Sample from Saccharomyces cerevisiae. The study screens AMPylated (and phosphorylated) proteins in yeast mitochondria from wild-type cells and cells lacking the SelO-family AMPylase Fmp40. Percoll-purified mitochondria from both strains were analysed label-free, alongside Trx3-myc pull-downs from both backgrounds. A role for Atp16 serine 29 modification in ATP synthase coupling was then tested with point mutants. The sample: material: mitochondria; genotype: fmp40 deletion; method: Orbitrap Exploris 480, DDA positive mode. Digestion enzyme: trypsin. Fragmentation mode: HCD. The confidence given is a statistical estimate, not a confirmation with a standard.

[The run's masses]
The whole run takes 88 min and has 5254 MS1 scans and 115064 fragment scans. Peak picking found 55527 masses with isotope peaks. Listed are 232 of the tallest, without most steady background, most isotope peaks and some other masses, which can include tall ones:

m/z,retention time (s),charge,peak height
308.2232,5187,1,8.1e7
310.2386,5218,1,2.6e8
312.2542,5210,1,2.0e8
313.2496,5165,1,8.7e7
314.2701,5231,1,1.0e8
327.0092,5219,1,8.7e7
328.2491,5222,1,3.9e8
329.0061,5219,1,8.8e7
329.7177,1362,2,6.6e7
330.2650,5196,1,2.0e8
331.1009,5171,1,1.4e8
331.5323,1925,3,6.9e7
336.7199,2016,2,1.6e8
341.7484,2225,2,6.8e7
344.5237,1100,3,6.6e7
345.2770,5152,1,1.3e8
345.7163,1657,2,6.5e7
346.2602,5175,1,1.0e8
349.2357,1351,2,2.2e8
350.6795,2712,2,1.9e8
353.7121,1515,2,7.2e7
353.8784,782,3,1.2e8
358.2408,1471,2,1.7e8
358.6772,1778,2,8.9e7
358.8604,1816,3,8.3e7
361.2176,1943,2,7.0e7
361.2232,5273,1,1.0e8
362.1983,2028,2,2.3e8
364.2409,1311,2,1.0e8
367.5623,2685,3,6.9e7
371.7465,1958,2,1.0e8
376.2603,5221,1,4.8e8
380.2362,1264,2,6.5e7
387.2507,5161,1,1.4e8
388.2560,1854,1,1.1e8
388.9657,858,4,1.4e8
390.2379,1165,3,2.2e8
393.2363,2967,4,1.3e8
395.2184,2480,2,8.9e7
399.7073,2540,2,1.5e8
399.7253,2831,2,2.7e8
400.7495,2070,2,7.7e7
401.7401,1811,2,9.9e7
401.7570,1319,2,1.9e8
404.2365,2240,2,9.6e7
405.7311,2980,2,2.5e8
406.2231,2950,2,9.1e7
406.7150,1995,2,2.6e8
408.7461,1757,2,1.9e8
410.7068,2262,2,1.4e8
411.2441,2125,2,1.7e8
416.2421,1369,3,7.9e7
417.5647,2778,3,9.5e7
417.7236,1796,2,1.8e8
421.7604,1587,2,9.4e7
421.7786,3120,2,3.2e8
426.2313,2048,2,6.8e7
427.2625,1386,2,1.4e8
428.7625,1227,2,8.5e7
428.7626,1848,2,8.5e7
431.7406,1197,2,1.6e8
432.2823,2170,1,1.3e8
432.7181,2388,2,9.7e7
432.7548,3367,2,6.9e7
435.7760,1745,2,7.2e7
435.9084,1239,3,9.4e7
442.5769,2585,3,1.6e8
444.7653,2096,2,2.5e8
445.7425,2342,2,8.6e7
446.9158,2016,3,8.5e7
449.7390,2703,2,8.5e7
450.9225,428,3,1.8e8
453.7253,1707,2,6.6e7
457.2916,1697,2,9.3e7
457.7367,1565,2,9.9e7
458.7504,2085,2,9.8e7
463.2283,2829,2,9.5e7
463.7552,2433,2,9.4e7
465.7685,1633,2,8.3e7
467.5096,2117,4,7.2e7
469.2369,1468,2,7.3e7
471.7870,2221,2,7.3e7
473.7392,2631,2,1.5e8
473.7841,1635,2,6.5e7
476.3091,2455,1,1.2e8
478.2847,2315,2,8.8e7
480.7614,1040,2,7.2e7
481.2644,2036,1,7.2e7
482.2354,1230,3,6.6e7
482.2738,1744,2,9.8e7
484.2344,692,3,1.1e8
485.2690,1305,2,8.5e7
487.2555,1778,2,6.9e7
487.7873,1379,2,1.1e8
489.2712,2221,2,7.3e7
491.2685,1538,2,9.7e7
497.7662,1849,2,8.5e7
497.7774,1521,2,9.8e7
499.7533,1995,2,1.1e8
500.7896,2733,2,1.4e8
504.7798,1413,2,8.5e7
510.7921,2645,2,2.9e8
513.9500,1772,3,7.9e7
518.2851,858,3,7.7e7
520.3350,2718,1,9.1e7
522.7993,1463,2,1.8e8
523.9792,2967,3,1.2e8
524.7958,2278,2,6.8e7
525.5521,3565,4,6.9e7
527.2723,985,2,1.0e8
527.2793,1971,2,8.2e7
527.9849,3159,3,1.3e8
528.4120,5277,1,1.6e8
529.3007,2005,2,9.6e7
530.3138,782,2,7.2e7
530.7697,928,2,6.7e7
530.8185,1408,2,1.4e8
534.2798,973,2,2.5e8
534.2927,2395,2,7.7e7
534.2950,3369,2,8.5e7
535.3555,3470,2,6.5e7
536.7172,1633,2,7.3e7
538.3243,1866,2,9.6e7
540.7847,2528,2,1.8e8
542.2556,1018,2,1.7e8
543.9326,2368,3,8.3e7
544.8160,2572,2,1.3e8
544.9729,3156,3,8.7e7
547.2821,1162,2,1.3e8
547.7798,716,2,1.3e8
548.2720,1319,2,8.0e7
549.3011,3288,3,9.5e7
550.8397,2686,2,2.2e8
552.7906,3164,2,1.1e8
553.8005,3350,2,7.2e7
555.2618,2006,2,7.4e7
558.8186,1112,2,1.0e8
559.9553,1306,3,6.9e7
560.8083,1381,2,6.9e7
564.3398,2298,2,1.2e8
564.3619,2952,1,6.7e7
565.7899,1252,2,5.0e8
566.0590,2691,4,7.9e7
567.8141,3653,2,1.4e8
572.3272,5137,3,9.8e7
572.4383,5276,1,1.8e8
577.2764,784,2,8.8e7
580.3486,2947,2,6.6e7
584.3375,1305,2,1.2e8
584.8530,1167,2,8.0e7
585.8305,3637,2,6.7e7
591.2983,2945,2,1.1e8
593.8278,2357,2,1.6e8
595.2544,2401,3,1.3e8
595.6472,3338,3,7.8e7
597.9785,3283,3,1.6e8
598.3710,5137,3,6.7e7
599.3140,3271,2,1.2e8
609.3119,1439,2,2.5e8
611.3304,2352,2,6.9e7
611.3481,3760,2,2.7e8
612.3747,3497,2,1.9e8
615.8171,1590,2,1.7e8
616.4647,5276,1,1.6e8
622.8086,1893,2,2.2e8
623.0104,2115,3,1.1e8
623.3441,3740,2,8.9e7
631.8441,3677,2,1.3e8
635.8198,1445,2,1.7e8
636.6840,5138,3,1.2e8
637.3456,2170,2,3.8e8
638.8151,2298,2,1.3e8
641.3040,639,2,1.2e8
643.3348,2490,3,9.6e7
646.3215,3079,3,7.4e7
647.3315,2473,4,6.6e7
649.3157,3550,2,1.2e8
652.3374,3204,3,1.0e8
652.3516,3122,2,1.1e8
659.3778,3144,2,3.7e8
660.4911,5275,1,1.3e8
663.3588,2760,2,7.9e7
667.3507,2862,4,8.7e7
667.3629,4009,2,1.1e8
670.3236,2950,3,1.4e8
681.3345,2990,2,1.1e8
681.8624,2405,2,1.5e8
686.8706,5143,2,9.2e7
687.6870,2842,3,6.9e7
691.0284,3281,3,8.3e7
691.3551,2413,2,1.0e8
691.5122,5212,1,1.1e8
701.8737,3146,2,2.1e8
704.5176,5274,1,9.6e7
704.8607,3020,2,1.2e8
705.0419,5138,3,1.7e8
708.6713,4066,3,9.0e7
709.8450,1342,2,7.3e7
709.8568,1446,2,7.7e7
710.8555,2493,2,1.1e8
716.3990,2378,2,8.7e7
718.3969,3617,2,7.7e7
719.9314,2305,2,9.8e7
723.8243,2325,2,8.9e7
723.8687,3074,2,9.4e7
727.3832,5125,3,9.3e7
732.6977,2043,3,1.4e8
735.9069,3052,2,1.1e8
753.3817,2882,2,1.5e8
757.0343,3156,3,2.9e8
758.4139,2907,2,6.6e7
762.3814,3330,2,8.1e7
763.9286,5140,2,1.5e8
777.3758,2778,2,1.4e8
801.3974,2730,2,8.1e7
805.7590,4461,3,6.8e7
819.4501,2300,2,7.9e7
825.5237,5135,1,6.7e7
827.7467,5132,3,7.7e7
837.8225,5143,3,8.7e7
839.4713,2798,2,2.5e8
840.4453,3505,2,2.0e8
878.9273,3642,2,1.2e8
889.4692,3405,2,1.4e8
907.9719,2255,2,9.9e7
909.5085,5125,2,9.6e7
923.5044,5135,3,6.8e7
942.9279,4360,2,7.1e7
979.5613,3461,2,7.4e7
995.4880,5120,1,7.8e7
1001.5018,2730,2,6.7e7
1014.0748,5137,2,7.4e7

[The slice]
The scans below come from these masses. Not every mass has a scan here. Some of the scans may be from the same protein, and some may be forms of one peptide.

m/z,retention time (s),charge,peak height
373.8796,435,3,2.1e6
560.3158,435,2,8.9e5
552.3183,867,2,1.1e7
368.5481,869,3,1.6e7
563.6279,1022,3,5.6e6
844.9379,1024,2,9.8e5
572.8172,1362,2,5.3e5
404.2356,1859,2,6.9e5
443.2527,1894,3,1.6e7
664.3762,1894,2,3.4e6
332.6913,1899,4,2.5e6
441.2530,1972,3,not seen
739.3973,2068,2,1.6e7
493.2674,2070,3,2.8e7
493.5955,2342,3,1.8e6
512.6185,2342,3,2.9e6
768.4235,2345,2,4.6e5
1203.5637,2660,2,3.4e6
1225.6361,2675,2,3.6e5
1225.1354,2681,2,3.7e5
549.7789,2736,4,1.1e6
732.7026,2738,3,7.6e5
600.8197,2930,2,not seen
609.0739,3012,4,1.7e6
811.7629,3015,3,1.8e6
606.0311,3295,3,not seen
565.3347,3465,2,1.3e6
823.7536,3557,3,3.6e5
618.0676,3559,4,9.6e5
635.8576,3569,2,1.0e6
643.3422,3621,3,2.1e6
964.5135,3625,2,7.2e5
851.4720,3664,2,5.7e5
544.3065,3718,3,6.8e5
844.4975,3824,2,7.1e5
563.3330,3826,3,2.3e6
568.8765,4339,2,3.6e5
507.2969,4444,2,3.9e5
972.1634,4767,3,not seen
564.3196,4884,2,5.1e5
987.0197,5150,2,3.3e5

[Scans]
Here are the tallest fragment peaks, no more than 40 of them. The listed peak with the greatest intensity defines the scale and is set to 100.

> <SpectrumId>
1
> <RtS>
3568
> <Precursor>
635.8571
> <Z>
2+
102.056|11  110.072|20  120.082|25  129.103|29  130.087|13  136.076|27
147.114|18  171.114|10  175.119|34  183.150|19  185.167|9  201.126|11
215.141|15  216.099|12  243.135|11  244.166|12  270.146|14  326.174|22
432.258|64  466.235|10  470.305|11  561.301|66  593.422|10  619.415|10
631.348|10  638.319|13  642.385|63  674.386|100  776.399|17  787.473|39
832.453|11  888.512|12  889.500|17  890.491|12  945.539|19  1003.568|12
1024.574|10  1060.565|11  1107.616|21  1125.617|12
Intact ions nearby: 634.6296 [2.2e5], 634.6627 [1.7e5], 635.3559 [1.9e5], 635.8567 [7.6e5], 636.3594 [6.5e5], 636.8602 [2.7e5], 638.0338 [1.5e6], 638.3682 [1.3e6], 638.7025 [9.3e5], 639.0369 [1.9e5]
Best match: PLDGTILEGVTR
How sure: near certain, 99%
Close rivals: none
Peak annotations: 102.056 imm E, 175.119 y1, 183.150 a2, 201.126 int(VT), 215.141 int(TI), 243.135 int(LE), 326.174 b3, 432.258 y4, 466.235 b5-H2O, 561.301 y5, 674.386 y6, 787.473 y7, 888.512 y8, 945.539 y9, 1060.565 y10

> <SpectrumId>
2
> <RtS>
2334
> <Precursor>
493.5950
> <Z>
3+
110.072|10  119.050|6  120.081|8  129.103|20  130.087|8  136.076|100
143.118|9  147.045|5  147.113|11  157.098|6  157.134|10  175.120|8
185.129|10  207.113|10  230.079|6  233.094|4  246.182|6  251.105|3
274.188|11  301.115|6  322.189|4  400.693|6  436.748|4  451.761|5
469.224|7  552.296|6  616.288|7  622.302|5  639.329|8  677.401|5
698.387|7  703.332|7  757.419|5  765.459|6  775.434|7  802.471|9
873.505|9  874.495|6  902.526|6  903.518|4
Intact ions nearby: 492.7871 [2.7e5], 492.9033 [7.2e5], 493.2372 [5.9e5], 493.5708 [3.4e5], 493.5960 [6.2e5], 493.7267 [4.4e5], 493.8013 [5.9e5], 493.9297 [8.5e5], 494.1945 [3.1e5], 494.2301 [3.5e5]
Best match: YN[Deamidated]NAIHAAYTIVK
How sure: toss-up, 45%
Close rivals: YNN[Deamidated]AIHAAYTIVK (long shot, 25%); another sequence or form (long shot, 30%)
The fragments leave the site open.
Peak annotations, taking the likeliest candidate: 110.072 imm H, 129.103 y1-H2O, 130.087 y1-NH3, 136.076 imm Y, 147.113 y1, 157.134 int(AI-CO), 185.129 int(AI), 230.079 int(N[Deamidated]N), 246.182 y2, 251.105 a2, 301.115 int(N[Deamidated]NA), 322.189 int(AIH), 451.761 y8(2+), 677.401 y6-NH3, 765.459 y7, 902.526 y8

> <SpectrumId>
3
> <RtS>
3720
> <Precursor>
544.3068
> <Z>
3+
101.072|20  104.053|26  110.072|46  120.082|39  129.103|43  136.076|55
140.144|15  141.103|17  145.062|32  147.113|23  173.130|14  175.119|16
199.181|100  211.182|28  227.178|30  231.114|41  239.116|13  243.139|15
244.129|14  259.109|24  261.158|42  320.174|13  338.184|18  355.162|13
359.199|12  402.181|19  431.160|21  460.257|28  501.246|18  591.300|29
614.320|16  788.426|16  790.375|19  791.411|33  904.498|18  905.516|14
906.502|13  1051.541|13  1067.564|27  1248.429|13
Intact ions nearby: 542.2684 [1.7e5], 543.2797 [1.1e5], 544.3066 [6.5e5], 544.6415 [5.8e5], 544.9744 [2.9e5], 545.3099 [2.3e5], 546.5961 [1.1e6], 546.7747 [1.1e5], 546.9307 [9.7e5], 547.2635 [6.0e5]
Best match: LLVTHYLSLMAQNK
How sure: near certain, 99%
Close rivals: none
Peak annotations: 101.072 imm Q, 104.053 imm M, 110.072 imm H, 129.103 y1-H2O, 136.076 imm Y, 147.113 y1, 199.181 a2, 227.178 b2, 239.116 int(TH), 244.129 y2-NH3, 261.158 y2, 320.174 int(VTH-H2O), 338.184 int(VTH), 402.181 int(THY), 460.257 y4, 501.246 int(VTHY), 591.300 y5, 791.411 y7, 904.498 y8, 1067.564 y9

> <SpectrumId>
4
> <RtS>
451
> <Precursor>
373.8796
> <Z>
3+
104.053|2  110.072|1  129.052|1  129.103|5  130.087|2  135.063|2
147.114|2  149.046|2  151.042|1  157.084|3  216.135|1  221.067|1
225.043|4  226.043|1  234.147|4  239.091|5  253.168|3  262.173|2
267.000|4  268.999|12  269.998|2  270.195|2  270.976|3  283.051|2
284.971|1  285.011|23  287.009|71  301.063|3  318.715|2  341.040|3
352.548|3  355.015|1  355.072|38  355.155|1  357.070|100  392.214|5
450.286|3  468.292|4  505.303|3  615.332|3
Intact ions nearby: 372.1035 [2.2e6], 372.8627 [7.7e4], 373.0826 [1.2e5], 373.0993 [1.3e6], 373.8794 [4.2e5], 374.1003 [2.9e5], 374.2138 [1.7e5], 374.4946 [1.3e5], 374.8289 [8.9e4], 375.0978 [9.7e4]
Best match: IRPTM[Oxidation]IGTSK
How sure: very likely, 90%
Close rivals: none
Peak annotations: 104.053 imm M, 129.103 y1-H2O, 130.087 y1-NH3, 147.114 y1, 216.135 y2-H2O, 234.147 y2, 253.168 b2-NH3, 270.195 b2, 352.548 p-CH4SO(3+), 392.214 y4, 450.286 b4-H2O, 468.292 b4, 505.303 y5, 615.332 b5

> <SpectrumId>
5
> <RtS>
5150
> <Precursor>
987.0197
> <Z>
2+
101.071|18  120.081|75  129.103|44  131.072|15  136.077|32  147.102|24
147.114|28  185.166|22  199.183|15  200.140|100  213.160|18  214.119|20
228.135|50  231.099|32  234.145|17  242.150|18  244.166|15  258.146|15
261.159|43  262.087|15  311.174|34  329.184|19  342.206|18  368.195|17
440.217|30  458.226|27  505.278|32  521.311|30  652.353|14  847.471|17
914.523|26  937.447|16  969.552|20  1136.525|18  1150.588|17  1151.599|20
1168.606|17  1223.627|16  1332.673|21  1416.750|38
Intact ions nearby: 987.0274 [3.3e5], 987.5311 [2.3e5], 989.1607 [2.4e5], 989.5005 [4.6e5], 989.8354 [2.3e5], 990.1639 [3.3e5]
Best match: NITEVGTMNVFFVFLNK
How sure: near certain, 99%
Close rivals: none
Peak annotations: 120.081 imm F, 129.103 y1-H2O, 147.114 y1, 200.140 a2, 214.119 int(NV), 228.135 b2, 231.099 int(TE), 258.146 int(VGT), 261.159 y2, 311.174 b3-H2O, 329.184 b3, 440.217 b4-H2O, 458.226 b4, 521.311 y4, 914.523 y7, 1416.750 y12

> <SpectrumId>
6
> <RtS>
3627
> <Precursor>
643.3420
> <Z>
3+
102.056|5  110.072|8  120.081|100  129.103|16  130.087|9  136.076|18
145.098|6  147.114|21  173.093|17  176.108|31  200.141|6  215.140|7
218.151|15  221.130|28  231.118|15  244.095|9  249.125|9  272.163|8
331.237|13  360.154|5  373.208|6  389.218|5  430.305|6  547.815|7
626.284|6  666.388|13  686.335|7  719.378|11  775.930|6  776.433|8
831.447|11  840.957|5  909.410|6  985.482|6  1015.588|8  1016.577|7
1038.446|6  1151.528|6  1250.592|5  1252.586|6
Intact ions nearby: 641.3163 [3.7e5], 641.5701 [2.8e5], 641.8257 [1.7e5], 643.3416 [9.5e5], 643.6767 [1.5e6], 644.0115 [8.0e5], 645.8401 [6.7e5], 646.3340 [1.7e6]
Best match: FTELLDDHEDAIVVLAK
How sure: near certain, 99%
Close rivals: none
Peak annotations: 102.056 imm E, 110.072 imm H, 120.081 imm F, 129.103 y1-H2O, 130.087 y1-NH3, 147.114 y1, 200.141 y2-H2O, 218.151 y2, 221.130 a2, 231.118 b2-H2O, 249.125 b2, 331.237 y3, 360.154 b3-H2O, 430.305 y4, 547.815 y10(2+), 719.378 y13(2+), 775.930 y14(2+), 776.433 y14(2+) isotope, 831.447 y15-H2O(2+)
Likely co-fragmented peptide: FHSSNIIADYLPPVPEK, 3+, precursor 643.01. Ions: 373.208 y3, 666.388 y6, 686.335 b6, 985.482 b9

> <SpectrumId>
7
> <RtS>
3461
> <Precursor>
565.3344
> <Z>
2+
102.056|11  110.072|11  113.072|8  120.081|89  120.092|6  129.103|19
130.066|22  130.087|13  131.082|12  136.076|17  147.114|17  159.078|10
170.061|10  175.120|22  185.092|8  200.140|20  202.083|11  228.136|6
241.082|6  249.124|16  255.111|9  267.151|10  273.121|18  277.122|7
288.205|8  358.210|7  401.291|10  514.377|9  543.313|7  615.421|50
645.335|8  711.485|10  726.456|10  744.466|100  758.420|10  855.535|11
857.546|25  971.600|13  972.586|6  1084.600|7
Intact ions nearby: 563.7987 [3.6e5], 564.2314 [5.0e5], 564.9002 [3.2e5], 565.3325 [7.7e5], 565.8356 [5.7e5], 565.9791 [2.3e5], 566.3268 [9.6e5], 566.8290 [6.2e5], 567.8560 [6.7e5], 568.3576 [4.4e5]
Best match: ASNIETILLR
How sure: near certain, 99%
Close rivals: none
Peak annotations: 102.056 imm E, 131.082 a2, 159.078 b2, 175.120 y1, 200.140 int(NI-CO), 202.083 int(SN), 228.136 int(NI), 255.111 b3-H2O, 273.121 b3, 288.205 y2, 401.291 y3, 514.377 y4, 615.421 y5, 726.456 y6-H2O, 744.466 y6, 857.546 y7, 971.600 y8

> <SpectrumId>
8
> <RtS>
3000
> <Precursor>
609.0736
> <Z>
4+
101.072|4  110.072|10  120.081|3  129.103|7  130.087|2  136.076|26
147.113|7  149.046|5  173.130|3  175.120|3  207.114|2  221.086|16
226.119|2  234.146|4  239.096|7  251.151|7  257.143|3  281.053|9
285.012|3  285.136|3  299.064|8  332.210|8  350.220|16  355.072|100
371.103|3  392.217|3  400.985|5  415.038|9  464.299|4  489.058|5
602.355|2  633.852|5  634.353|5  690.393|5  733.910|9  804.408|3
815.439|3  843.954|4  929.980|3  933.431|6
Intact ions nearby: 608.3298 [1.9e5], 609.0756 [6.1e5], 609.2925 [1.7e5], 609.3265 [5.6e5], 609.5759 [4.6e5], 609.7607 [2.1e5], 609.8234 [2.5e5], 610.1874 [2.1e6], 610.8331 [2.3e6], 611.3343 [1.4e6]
Against scan 4, the neutral mass is about 1313.65 Da heavier. Recurring here: scan 4's y1, y2 and y4.
Best match: HLVPQGN[Deamidated]GYSLYIRPTMIGTSK
How sure: very likely, 95%
Close rivals: none
Peak annotations: 101.072 imm Q, 110.072 imm H, 129.103 y1-H2O, 130.087 y1-NH3, 136.076 imm Y, 147.113 y1, 234.146 y2, 251.151 b2, 332.210 b3-H2O, 350.220 b3, 392.217 y4, 633.852 y11(2+), 634.353 y11(2+) isotope, 690.393 y12(2+), 733.910 y13(2+), 804.408 b8, 815.439 y14(2+), 843.954 y15(2+), 929.980 y17(2+)

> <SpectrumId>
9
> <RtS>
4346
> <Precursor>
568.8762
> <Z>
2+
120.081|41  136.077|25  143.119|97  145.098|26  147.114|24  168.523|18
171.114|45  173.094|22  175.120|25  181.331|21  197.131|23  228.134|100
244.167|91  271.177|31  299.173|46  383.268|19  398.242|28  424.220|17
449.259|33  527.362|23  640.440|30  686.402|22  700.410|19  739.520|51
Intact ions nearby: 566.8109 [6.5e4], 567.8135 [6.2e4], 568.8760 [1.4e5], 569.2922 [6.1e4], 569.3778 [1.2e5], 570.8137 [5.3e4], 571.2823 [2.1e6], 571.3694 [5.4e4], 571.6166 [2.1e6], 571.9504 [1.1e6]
Best match: GLGAVVIGIIPK
How sure: near certain, 99%
Close rivals: none
Peak annotations: 143.119 a2, 147.114 y1, 171.114 b2, 228.134 b3, 244.167 y2, 271.177 a4, 299.173 b4, 383.268 int(AVVI), 398.242 b5, 527.362 y5, 640.440 y6, 739.520 y7

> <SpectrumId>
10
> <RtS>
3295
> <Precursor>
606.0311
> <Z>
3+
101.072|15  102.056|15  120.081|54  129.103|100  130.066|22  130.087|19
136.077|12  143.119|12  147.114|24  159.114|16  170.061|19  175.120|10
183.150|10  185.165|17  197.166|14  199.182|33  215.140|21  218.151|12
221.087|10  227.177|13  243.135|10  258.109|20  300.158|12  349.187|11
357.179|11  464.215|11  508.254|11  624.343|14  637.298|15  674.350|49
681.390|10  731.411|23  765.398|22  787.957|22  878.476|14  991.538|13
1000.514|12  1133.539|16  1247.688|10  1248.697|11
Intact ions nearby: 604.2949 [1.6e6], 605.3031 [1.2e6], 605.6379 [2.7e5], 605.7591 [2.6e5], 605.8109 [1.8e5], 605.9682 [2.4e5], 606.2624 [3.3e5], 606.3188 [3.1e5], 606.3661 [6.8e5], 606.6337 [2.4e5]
Best match: KIITIGAQLLKEEGFR
How sure: near certain, 99%
Close rivals: none
Peak annotations: 101.072 imm Q, 102.056 imm E, 120.081 imm F, 175.120 y1, 508.254 y4, 624.343 y11(2+), 637.298 y5, 731.411 y13(2+), 765.398 y6, 787.957 y14(2+), 878.476 y7, 1247.688 y11, 1248.697 y11 isotope

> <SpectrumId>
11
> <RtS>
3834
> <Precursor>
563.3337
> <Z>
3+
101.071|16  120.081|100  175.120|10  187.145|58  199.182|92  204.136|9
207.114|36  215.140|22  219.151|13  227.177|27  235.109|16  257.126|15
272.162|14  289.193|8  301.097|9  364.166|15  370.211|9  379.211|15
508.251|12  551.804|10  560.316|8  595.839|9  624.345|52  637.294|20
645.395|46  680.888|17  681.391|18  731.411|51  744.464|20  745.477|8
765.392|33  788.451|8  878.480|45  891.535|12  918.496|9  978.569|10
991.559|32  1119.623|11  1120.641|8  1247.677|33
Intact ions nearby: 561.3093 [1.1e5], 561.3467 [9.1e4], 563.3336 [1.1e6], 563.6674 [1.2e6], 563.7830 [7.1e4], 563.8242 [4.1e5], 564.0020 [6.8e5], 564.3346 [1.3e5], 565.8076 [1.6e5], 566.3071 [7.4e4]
Compared with scan 10, this peptide measures about 128.09 Da lighter. The peaks in common include that scan's y1, y4, y5, y6, y7, y11, y11(2+) and y13(2+).
Best match: IITIGAQLLKEEGFR
How sure: near certain, 99%
Close rivals: none
Peak annotations: 101.071 imm Q, 120.081 imm F, 175.120 y1, 187.145 int(IT-CO), 199.182 a2, 215.140 int(IT), 227.177 b2, 257.126 int(GAQ), 272.162 int(TIG), 370.211 int(IGAQ), 379.211 y3, 508.251 y4, 551.804 y9-NH3(2+), 560.316 y9(2+), 595.839 y10(2+), 624.345 y11(2+), 637.294 y5, 680.888 y12(2+), 681.391 y12(2+) isotope, 731.411 y13(2+), 765.392 y6, 878.480 y7, 991.559 y8, 1119.623 y9, 1247.677 y11

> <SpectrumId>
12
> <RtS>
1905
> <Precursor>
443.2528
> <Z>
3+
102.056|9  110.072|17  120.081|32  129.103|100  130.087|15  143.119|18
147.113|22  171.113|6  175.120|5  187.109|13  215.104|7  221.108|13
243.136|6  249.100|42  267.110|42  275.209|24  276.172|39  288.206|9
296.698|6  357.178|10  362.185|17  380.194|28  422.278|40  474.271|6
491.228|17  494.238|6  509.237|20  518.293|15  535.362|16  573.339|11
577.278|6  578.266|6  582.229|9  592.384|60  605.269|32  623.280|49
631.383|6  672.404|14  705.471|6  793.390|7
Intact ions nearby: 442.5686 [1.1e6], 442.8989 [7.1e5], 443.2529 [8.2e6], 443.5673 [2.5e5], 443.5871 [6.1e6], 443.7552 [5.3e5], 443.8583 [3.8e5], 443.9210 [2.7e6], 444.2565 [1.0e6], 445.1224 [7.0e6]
Best match: EHLENLGIFKK
How sure: near certain, 99%
Close rivals: none
Peak annotations: 102.056 a1, 110.072 imm H, 120.081 imm F, 129.103 y1-H2O, 130.087 y1-NH3, 143.119 int(LG-CO), 147.113 y1, 171.113 int(LG), 243.136 int(LE), 249.100 b2-H2O, 267.110 b2, 275.209 y2, 276.172 int(FK), 296.698 y5(2+), 357.178 int(LEN), 362.185 b3-H2O, 380.194 b3, 422.278 y3, 491.228 b4-H2O, 494.238 int(HLEN), 509.237 b4, 535.362 y4, 592.384 y5, 605.269 b5-H2O, 623.280 b5, 705.471 y6, 793.390 b7

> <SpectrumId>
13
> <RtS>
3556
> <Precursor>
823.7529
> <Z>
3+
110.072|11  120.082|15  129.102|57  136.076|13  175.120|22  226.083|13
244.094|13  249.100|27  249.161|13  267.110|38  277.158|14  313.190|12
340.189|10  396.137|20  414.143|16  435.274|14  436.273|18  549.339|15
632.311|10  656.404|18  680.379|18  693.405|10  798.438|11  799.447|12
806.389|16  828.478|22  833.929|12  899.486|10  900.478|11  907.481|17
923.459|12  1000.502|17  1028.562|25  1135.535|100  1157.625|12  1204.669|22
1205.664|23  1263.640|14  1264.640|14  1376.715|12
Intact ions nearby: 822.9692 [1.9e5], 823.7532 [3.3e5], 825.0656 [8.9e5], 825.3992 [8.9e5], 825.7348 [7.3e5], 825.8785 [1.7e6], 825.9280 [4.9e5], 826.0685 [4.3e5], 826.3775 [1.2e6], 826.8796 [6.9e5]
Best match: EHM[Oxidation]PIEINLLKPDDDELYLR
How sure: very likely, 90%
Close rivals: none
Peak annotations: 110.072 imm H, 136.076 imm Y, 175.120 y1, 249.100 b2-H2O, 249.161 int(LY-CO), 267.110 b2, 277.158 int(LY), 340.189 int(PIE), 396.137 b3-H2O, 414.143 b3, 632.311 y10(2+), 693.405 y5, 923.459 y7, 1028.562 y17(2+), 1135.535 y9, 1263.640 y10, 1264.640 y10 isotope, 1376.715 y11

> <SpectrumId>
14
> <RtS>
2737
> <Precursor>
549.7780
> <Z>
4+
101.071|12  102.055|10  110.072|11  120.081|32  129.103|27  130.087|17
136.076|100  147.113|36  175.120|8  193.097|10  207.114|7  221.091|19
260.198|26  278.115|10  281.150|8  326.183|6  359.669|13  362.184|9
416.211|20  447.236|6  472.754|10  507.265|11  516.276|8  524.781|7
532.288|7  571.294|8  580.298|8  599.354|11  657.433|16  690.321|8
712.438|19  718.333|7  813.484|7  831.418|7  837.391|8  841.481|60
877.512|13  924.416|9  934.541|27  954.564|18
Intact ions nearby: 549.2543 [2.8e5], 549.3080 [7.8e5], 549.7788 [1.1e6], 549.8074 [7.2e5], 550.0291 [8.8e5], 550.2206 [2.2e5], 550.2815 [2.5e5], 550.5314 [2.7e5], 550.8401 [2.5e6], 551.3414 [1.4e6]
Best match: [Gln->pyro-Glu]-QRPSHELLSQLSFDQHYK
How sure: near certain, 99%
Close rivals: none
Peak annotations: 101.071 imm Q, 102.055 imm E, 110.072 imm H, 120.081 imm F, 129.103 y1-H2O, 130.087 y1-NH3, 136.076 imm Y, 147.113 y1, 359.669 b6(2+), 416.211 b7(2+), 447.236 y3, 472.754 b8(2+), 507.265 b9-H2O(2+), 516.276 b9(2+), 571.294 b10-H2O(2+), 580.298 b10(2+), 690.321 y5, 718.333 b6, 831.418 b7, 837.391 y6, 924.416 y7

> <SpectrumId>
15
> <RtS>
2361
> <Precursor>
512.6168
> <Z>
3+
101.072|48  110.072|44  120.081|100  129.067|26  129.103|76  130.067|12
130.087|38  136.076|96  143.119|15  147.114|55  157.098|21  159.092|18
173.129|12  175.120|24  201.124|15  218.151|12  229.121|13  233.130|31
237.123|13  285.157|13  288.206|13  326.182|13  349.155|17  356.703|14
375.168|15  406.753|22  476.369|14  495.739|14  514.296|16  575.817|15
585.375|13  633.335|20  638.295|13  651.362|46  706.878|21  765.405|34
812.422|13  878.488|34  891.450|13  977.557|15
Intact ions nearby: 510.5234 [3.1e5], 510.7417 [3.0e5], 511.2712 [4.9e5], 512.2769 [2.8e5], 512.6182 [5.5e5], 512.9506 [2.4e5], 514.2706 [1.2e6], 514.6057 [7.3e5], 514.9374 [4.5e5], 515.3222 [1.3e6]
Best match: LPYNAVINPHIER
How sure: very likely, 90%
Close rivals: none
Peak annotations: 110.072 imm H, 136.076 imm Y, 175.120 y1, 285.157 int(NAV), 326.182 y5(2+), 349.155 int(YNA), 375.168 int(PYN), 651.362 y5, 765.405 y6, 878.488 y7, 977.557 y8

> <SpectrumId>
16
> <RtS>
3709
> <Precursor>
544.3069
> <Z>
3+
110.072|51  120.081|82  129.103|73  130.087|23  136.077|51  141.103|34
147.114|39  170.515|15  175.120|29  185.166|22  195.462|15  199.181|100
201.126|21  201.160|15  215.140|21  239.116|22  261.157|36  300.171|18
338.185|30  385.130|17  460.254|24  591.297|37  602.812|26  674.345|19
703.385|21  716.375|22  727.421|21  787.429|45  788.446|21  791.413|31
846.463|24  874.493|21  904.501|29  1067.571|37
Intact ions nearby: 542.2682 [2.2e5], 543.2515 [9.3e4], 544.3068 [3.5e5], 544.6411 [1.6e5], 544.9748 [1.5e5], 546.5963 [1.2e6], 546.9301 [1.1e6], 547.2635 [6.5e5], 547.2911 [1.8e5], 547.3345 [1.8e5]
Same precursor as scan 3 and at about the same time. Recurring here: scan 3's y1, y2, y4, y5, y7, y8 and y9.
Best match: LLVTHYLSLMAQNK
How sure: near certain, 99%
Close rivals: none
Peak annotations: 110.072 imm H, 129.103 y1-H2O, 130.087 y1-NH3, 136.077 imm Y, 147.114 y1, 199.181 a2, 201.126 int(VT), 239.116 int(TH), 261.157 y2, 338.185 int(VTH), 460.254 y4, 591.297 y5, 602.812 y10(2+), 727.421 b6, 791.413 y7, 904.501 y8, 1067.571 y9

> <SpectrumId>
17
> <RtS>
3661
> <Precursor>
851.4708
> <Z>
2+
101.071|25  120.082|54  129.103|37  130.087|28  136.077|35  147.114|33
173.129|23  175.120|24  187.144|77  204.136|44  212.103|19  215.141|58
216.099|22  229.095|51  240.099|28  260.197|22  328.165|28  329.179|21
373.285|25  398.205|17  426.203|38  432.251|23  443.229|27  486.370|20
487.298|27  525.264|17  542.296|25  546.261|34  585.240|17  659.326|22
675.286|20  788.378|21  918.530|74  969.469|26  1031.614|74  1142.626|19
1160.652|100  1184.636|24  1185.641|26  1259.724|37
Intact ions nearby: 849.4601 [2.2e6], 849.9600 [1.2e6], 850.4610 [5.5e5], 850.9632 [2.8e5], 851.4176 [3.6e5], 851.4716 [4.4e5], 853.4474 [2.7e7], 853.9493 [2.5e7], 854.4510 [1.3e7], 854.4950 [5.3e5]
Best match: TLNNVEITDSEILLK
How sure: near certain, 99%
Close rivals: none
Peak annotations: 129.103 y1-H2O, 130.087 y1-NH3, 147.114 y1, 187.144 a2, 215.141 b2, 229.095 int(NN), 260.197 y2, 328.165 int(NNV), 329.179 b3, 373.285 y3, 426.203 b4-NH3, 443.229 b4, 486.370 y4, 525.264 b5-NH3, 542.296 b5, 918.530 y8, 1031.614 y9, 1142.626 y10-H2O, 1160.652 y10, 1259.724 y11

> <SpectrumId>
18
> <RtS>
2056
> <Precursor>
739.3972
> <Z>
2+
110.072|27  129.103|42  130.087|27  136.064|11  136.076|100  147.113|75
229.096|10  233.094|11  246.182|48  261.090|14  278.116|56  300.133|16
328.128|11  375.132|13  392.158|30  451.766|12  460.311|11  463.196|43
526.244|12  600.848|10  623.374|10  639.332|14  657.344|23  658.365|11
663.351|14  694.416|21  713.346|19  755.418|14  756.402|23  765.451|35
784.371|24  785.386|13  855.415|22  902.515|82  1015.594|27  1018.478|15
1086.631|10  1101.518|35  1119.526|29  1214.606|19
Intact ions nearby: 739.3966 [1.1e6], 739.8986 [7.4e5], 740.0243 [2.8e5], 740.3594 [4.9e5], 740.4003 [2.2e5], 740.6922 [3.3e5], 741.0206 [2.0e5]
Best match: YNNAIHAAYTIVK
How sure: near certain, 99%
Close rivals: none
Peak annotations: 110.072 imm H, 129.103 y1-H2O, 130.087 y1-NH3, 136.076 imm Y, 147.113 y1, 229.096 int(NN), 246.182 y2, 261.090 b2-NH3, 278.116 b2, 300.133 int(NNA), 375.132 b3-NH3, 392.158 b3, 451.766 y8(2+), 460.311 y4, 463.196 b4, 600.848 y11(2+), 623.374 y5, 657.344 b12-H2O(2+), 694.416 y6, 713.346 b6, 765.451 y7, 784.371 b7, 855.415 b8, 902.515 y8, 1015.594 y9, 1018.478 b9, 1086.631 y10, 1101.518 b10-H2O, 1119.526 b10, 1214.606 b11-H2O

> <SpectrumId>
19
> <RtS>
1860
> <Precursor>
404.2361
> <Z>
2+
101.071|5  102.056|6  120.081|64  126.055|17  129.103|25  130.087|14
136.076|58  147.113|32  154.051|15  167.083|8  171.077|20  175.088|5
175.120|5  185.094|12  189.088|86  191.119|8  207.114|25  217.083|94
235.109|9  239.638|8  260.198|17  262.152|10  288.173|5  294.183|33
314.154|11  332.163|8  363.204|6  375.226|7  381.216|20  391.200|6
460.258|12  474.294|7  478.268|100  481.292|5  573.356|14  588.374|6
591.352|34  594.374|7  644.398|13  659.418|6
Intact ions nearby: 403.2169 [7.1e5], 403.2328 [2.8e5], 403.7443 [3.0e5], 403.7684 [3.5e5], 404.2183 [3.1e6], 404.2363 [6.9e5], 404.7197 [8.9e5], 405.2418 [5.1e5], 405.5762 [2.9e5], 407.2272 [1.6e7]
Best match: YAVVDLK
How sure: near certain, 99%
Close rivals: none
Peak annotations: 129.103 y1-H2O, 130.087 y1-NH3, 136.076 imm Y, 147.113 y1, 207.114 a2, 235.109 b2, 260.198 y2, 375.226 y3, 474.294 y4, 573.356 y5, 644.398 y6

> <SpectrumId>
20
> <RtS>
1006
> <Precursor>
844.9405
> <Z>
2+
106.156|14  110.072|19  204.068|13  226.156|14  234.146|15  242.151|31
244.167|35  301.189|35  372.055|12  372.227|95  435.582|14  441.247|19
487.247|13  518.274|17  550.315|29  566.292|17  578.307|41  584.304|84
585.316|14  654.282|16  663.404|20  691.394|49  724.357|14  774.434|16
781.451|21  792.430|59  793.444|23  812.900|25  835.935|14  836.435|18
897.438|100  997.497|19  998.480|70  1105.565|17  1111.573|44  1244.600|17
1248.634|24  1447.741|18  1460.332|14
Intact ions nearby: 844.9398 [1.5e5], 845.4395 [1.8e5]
Best match: LQAQHLTPSEPN[Deamidated]AGPK
How sure: near certain, 99%
Close rivals: none
Peak annotations: 110.072 imm H, 226.156 y2-H2O, 242.151 b2, 244.167 y2, 301.189 y3, 372.227 y4, 441.247 b4, 487.247 y5, 550.315 a5, 578.307 b5, 584.304 y6, 691.394 b6, 724.357 y14(2+), 774.434 b7-H2O, 792.430 b7, 835.935 p-H2O(2+), 836.435 p-NH3(2+), 897.438 y9, 998.480 y10, 1105.565 b10, 1111.573 y11, 1248.634 y12, 1447.741 y14

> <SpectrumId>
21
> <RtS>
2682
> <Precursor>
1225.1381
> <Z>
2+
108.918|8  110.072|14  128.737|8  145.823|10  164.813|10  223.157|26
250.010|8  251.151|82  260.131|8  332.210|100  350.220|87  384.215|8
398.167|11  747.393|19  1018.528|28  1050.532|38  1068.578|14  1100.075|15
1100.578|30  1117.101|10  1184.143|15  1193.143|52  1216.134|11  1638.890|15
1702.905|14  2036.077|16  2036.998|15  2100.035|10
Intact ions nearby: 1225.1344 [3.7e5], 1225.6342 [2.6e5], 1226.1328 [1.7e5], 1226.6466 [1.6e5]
Best match: HLVPQGN[Deamidated]GYSLYIRPTM[Oxidation]IGTSK
How sure: toss-up, 60%
Close rivals: another sequence or form (toss-up, 40%)
Peak annotations: 110.072 imm H, 223.157 a2, 251.151 b2, 332.210 b3-H2O, 350.220 b3, 398.167 int(PQGN[Deamidated]), 747.393 b7, 1018.528 y19-CH4SO(2+), 1050.532 y19(2+), 1100.075 y20(2+), 1100.578 y20(2+) isotope, 1193.143 p-CH4SO(2+), 1216.134 p-H2O(2+), 1638.890 y15-CH4SO, 1702.905 y15, 2100.035 y19

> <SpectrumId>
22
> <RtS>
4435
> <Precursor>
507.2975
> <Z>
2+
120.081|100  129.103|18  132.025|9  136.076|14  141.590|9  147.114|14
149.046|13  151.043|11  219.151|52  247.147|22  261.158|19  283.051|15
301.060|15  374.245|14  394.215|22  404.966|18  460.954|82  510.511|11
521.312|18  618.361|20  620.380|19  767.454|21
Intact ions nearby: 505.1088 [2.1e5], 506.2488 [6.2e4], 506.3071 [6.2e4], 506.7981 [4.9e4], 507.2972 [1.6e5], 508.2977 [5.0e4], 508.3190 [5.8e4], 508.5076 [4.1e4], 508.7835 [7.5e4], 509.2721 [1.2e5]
Compared with scan 5, the neutral mass is about 959.44 Da lighter. Shared peaks include scan 5's y1, y2 and y4.
Best match: VFFVFLNK
How sure: near certain, 99%
Close rivals: none
Peak annotations: 120.081 imm F, 129.103 y1-H2O, 147.114 y1, 219.151 a2, 247.147 b2, 261.158 y2, 374.245 y3, 394.215 b3, 521.312 y4, 620.380 y5, 767.454 y6

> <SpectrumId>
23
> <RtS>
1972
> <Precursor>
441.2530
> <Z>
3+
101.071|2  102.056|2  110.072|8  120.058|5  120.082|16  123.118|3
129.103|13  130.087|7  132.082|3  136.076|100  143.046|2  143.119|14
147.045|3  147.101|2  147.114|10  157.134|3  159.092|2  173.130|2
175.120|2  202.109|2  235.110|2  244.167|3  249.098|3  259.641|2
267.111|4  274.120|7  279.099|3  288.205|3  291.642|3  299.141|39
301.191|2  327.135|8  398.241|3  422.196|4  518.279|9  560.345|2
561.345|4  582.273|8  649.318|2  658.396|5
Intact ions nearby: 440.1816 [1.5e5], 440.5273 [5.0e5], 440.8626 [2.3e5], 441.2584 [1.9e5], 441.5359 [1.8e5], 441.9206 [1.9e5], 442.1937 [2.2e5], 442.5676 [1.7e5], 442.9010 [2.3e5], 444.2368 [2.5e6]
Best match: FHHINLNVSLK
How sure: very likely, 90%
Close rivals: none
Peak annotations: 110.072 imm H, 120.082 imm F, 129.103 y1-H2O, 130.087 y1-NH3, 147.114 y1, 422.196 b3, 560.345 y5, 649.318 b5

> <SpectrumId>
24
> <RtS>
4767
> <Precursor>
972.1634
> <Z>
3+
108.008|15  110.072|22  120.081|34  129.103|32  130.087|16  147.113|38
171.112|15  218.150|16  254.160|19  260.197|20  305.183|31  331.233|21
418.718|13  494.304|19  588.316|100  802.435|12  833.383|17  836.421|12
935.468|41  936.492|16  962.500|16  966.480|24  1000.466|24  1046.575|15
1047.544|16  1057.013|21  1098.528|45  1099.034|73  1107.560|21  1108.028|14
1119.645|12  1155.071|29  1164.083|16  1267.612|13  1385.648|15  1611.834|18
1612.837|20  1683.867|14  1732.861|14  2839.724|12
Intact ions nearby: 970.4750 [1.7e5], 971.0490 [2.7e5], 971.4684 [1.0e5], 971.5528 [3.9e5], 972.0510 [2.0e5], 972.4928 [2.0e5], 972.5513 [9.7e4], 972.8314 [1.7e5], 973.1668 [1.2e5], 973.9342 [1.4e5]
Best match: PRPNEELVFGQTFTDHMLTIPWSAK
How sure: very likely, 90%
Close rivals: none
Peak annotations: 110.072 imm H, 120.081 imm F, 129.103 y1-H2O, 130.087 y1-NH3, 147.113 y1, 218.150 y2, 254.160 b2, 305.183 y3, 418.718 b7(2+), 588.316 y5, 802.435 y7, 836.421 b7, 966.480 p-NH3(3+), 1000.466 b17(2+), 1046.575 y9, 1057.013 b18(2+), 1098.528 b19-H2O(2+), 1099.034 b19-NH3(2+), 1155.071 b20-H2O(2+), 1164.083 b20(2+)

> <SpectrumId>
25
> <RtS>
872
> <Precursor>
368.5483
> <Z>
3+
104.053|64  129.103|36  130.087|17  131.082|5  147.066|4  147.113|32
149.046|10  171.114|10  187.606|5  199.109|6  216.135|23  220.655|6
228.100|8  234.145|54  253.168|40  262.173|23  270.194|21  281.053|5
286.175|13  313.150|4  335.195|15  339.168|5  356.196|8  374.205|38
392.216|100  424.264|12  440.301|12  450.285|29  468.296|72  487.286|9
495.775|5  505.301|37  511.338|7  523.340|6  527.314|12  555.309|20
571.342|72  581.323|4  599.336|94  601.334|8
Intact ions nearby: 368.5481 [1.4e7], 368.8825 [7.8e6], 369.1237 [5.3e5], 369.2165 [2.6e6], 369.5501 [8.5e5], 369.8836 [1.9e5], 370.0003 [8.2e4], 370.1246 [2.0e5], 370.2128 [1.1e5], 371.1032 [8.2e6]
Relative to scan 4, the neutral mass is about 15.99 Da lighter. Recurring here: scan 4's b2, b4, y1, y2, y4 and y5. Moved by the same mass: that scan's b5 to 599.336.
Best match: IRPTMIGTSK
How sure: near certain, 99%
Close rivals: none
Peak annotations: 104.053 imm M, 129.103 y1-H2O, 130.087 y1-NH3, 147.113 y1, 171.114 int(IG), 187.606 y4-H2O(2+), 199.109 int(PT), 216.135 y2-H2O, 234.145 y2, 253.168 b2-NH3, 270.194 b2, 335.195 y3, 374.205 y4-H2O, 392.216 y4, 440.301 a4, 450.285 b4-H2O, 468.296 b4, 487.286 y5-H2O, 495.775 y9(2+), 505.301 y5, 571.342 a5, 581.323 b5-H2O, 599.336 b5

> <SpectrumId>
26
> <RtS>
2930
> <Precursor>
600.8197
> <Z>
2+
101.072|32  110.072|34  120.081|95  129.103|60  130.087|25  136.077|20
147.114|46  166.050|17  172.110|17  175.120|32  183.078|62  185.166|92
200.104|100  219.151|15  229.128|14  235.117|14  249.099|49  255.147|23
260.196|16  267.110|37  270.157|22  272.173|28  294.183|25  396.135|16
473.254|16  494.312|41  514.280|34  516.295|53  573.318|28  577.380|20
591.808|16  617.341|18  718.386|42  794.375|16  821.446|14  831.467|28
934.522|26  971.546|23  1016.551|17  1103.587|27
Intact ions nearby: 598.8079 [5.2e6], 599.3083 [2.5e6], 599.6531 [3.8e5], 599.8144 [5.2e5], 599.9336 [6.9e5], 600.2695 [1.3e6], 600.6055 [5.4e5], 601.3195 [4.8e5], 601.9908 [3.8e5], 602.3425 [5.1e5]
Best match: EHLEN[Deamidated]LGIFK
How sure: very likely, 95%
Close rivals: none
Peak annotations: 110.072 imm H, 120.081 imm F, 129.103 y1-H2O, 130.087 y1-NH3, 147.114 y1, 249.099 b2-H2O, 267.110 b2, 294.183 y2, 577.380 y5, 591.808 p-H2O(2+), 794.375 b7, 821.446 y7, 934.522 y8

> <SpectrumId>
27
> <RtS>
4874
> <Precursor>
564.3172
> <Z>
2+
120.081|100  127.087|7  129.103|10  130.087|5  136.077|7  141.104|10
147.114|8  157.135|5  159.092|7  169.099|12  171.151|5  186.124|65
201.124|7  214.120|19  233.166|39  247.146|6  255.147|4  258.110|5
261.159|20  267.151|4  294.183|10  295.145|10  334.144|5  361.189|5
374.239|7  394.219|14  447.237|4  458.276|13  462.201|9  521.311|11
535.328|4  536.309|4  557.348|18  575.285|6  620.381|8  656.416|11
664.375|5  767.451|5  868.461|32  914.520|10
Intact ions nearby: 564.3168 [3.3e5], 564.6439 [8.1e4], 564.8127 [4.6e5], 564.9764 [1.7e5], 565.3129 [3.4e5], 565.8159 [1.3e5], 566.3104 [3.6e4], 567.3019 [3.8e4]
Against scan 22, this peptide measures about 114.04 Da heavier. The peaks in common include that scan's y1, y2, y3, y4, y5 and y6. Shifted by that mass: scan 22's b2 to 361.189 (b3 here).
Best match: NVFFVFLNK
How sure: near certain, 99%
Close rivals: none
Peak annotations: 120.081 imm F, 129.103 y1-H2O, 130.087 y1-NH3, 147.114 y1, 186.124 a2, 214.120 b2, 247.146 int(VF), 261.159 y2, 267.151 int(FF-CO), 295.145 int(FF), 361.189 b3, 374.239 y3, 521.311 y4, 620.381 y5, 767.451 y6, 914.520 y7

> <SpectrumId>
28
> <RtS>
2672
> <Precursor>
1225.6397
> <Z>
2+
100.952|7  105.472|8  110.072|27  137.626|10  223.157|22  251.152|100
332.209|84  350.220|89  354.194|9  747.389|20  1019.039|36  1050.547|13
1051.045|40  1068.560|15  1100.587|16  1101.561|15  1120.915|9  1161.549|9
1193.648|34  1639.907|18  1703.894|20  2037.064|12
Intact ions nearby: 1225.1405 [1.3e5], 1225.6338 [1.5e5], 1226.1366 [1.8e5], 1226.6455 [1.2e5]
Best match: HLVPQGN[Deamidated]GYSLYIRPTM[Oxidation]IGTSK picked at isotope +1
How sure: toss-up, 60%
Close rivals: another sequence or form (toss-up, 40%)
Peak annotations: 110.072 imm H, 223.157 a2, 251.152 b2, 332.209 b3-H2O, 350.220 b3, 747.389 b7

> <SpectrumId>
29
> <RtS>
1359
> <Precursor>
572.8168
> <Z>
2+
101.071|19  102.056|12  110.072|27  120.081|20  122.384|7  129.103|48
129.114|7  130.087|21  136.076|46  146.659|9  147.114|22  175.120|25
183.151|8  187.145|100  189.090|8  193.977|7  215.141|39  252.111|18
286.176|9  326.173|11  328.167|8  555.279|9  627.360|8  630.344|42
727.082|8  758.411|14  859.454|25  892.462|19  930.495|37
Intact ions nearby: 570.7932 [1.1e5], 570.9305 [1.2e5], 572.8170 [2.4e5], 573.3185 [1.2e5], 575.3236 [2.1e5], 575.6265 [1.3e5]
Best match: TLATGAPLDASK
How sure: very likely, 90%
Close rivals: none
Peak annotations: 129.103 y1-H2O, 130.087 y1-NH3, 147.114 y1, 187.145 a2, 215.141 b2, 286.176 b3, 326.173 int(PLD), 630.344 y6, 758.411 y8, 859.454 y9, 930.495 y10

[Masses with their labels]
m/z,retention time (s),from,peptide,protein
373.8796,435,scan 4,IRPTM[Oxidation]IGTSK,BAT1
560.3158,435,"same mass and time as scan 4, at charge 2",IRPTM[Oxidation]IGTSK,BAT1
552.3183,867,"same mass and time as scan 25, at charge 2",IRPTMIGTSK,BAT1
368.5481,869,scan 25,IRPTMIGTSK,BAT1
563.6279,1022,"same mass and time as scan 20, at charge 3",LQAQHLTPSEPN[Deamidated]AGPK,SFC1
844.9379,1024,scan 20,LQAQHLTPSEPN[Deamidated]AGPK,SFC1
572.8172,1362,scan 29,TLATGAPLDASK,BAT1
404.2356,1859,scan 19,YAVVDLK,MDM32
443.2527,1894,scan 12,EHLENLGIFKK,SFC1
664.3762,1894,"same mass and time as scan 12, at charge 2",EHLENLGIFKK,SFC1
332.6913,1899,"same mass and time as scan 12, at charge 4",EHLENLGIFKK,SFC1
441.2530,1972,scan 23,FHHINLNVSLK,MDM32
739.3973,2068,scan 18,YNNAIHAAYTIVK,SFC1
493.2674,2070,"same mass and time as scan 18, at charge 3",YNNAIHAAYTIVK,SFC1
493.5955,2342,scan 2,YN[Deamidated]NAIHAAYTIVK (only a guess),"SFC1, if the peptide is right"
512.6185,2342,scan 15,LPYNAVINPHIER,PKP1
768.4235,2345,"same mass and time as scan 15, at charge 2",LPYNAVINPHIER,PKP1
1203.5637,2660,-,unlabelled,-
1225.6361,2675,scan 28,HLVPQGN[Deamidated]GYSLYIRPTM[Oxidation]IGTSK picked at isotope +1 (uncertain),"BAT1, if the peptide is right"
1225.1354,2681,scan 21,HLVPQGN[Deamidated]GYSLYIRPTM[Oxidation]IGTSK (uncertain),"BAT1, if the peptide is right"
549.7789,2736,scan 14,[Gln->pyro-Glu]-QRPSHELLSQLSFDQHYK,PKP1
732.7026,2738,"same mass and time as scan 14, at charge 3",[Gln->pyro-Glu]-QRPSHELLSQLSFDQHYK,PKP1
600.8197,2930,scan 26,EHLEN[Deamidated]LGIFK,SFC1
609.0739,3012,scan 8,HLVPQGN[Deamidated]GYSLYIRPTMIGTSK,BAT1
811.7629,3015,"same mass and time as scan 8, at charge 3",HLVPQGN[Deamidated]GYSLYIRPTMIGTSK,BAT1
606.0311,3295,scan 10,KIITIGAQLLKEEGFR,SFC1
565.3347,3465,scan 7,ASNIETILLR,MDM32
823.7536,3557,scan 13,EHM[Oxidation]PIEINLLKPDDDELYLR,PKP1
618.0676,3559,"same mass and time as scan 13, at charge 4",EHM[Oxidation]PIEINLLKPDDDELYLR,PKP1
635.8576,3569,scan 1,PLDGTILEGVTR,BAT1 (or a close relative)
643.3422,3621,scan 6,FTELLDDHEDAIVVLAK,PKP1
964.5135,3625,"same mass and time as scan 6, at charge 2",FTELLDDHEDAIVVLAK,PKP1
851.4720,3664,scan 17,TLNNVEITDSEILLK,MDM32
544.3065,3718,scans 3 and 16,LLVTHYLSLMAQNK,PKP1
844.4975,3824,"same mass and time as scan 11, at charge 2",IITIGAQLLKEEGFR,SFC1
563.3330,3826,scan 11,IITIGAQLLKEEGFR,SFC1
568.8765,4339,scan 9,GLGAVVIGIIPK,SFC1
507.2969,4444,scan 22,VFFVFLNK,BAT1
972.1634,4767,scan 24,PRPNEELVFGQTFTDHMLTIPWSAK,BAT1
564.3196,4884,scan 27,NVFFVFLNK,BAT1
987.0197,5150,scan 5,NITEVGTMNVFFVFLNK,BAT1

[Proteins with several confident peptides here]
- Scans 1, 4, 5, 8, 22, 24, 25, 27 and 29: 8 peptides of Branched-chain-amino-acid aminotransferase, mitochondrial (BAT1, P38891). These scans cover residues 16-27, 39-63, 148-169, 251-267 and 278-289 of its 393 residues. 1 of the peptides could also come from a close relative. Scans 21 and 28 may belong here too.
- Scans 3, 6, 13, 14, 15 and 16: 5 peptides of [Pyruvate dehydrogenase (acetyl-transferring)] kinase 1, mitochondrial (PKP1, P40530). These scans cover residues 19-36, 98-110, 141-157, 187-200 and 282-301 of its 394 residues.
- Scans 7, 17, 19 and 23: 4 peptides of Mitochondrial distribution and morphology protein 32 (MDM32, Q12171). These scans cover residues 73-82, 229-239, 284-298 and 443-449 of its 622 residues.
- Scans 9, 10, 11, 12, 18, 20 and 26: 7 peptides of Succinate/fumarate mitochondrial transporter (SFC1, P33303). These scans cover residues 74-85, 139-167, 258-273 and 302-312 of its 322 residues. Scan 2 may belong here too.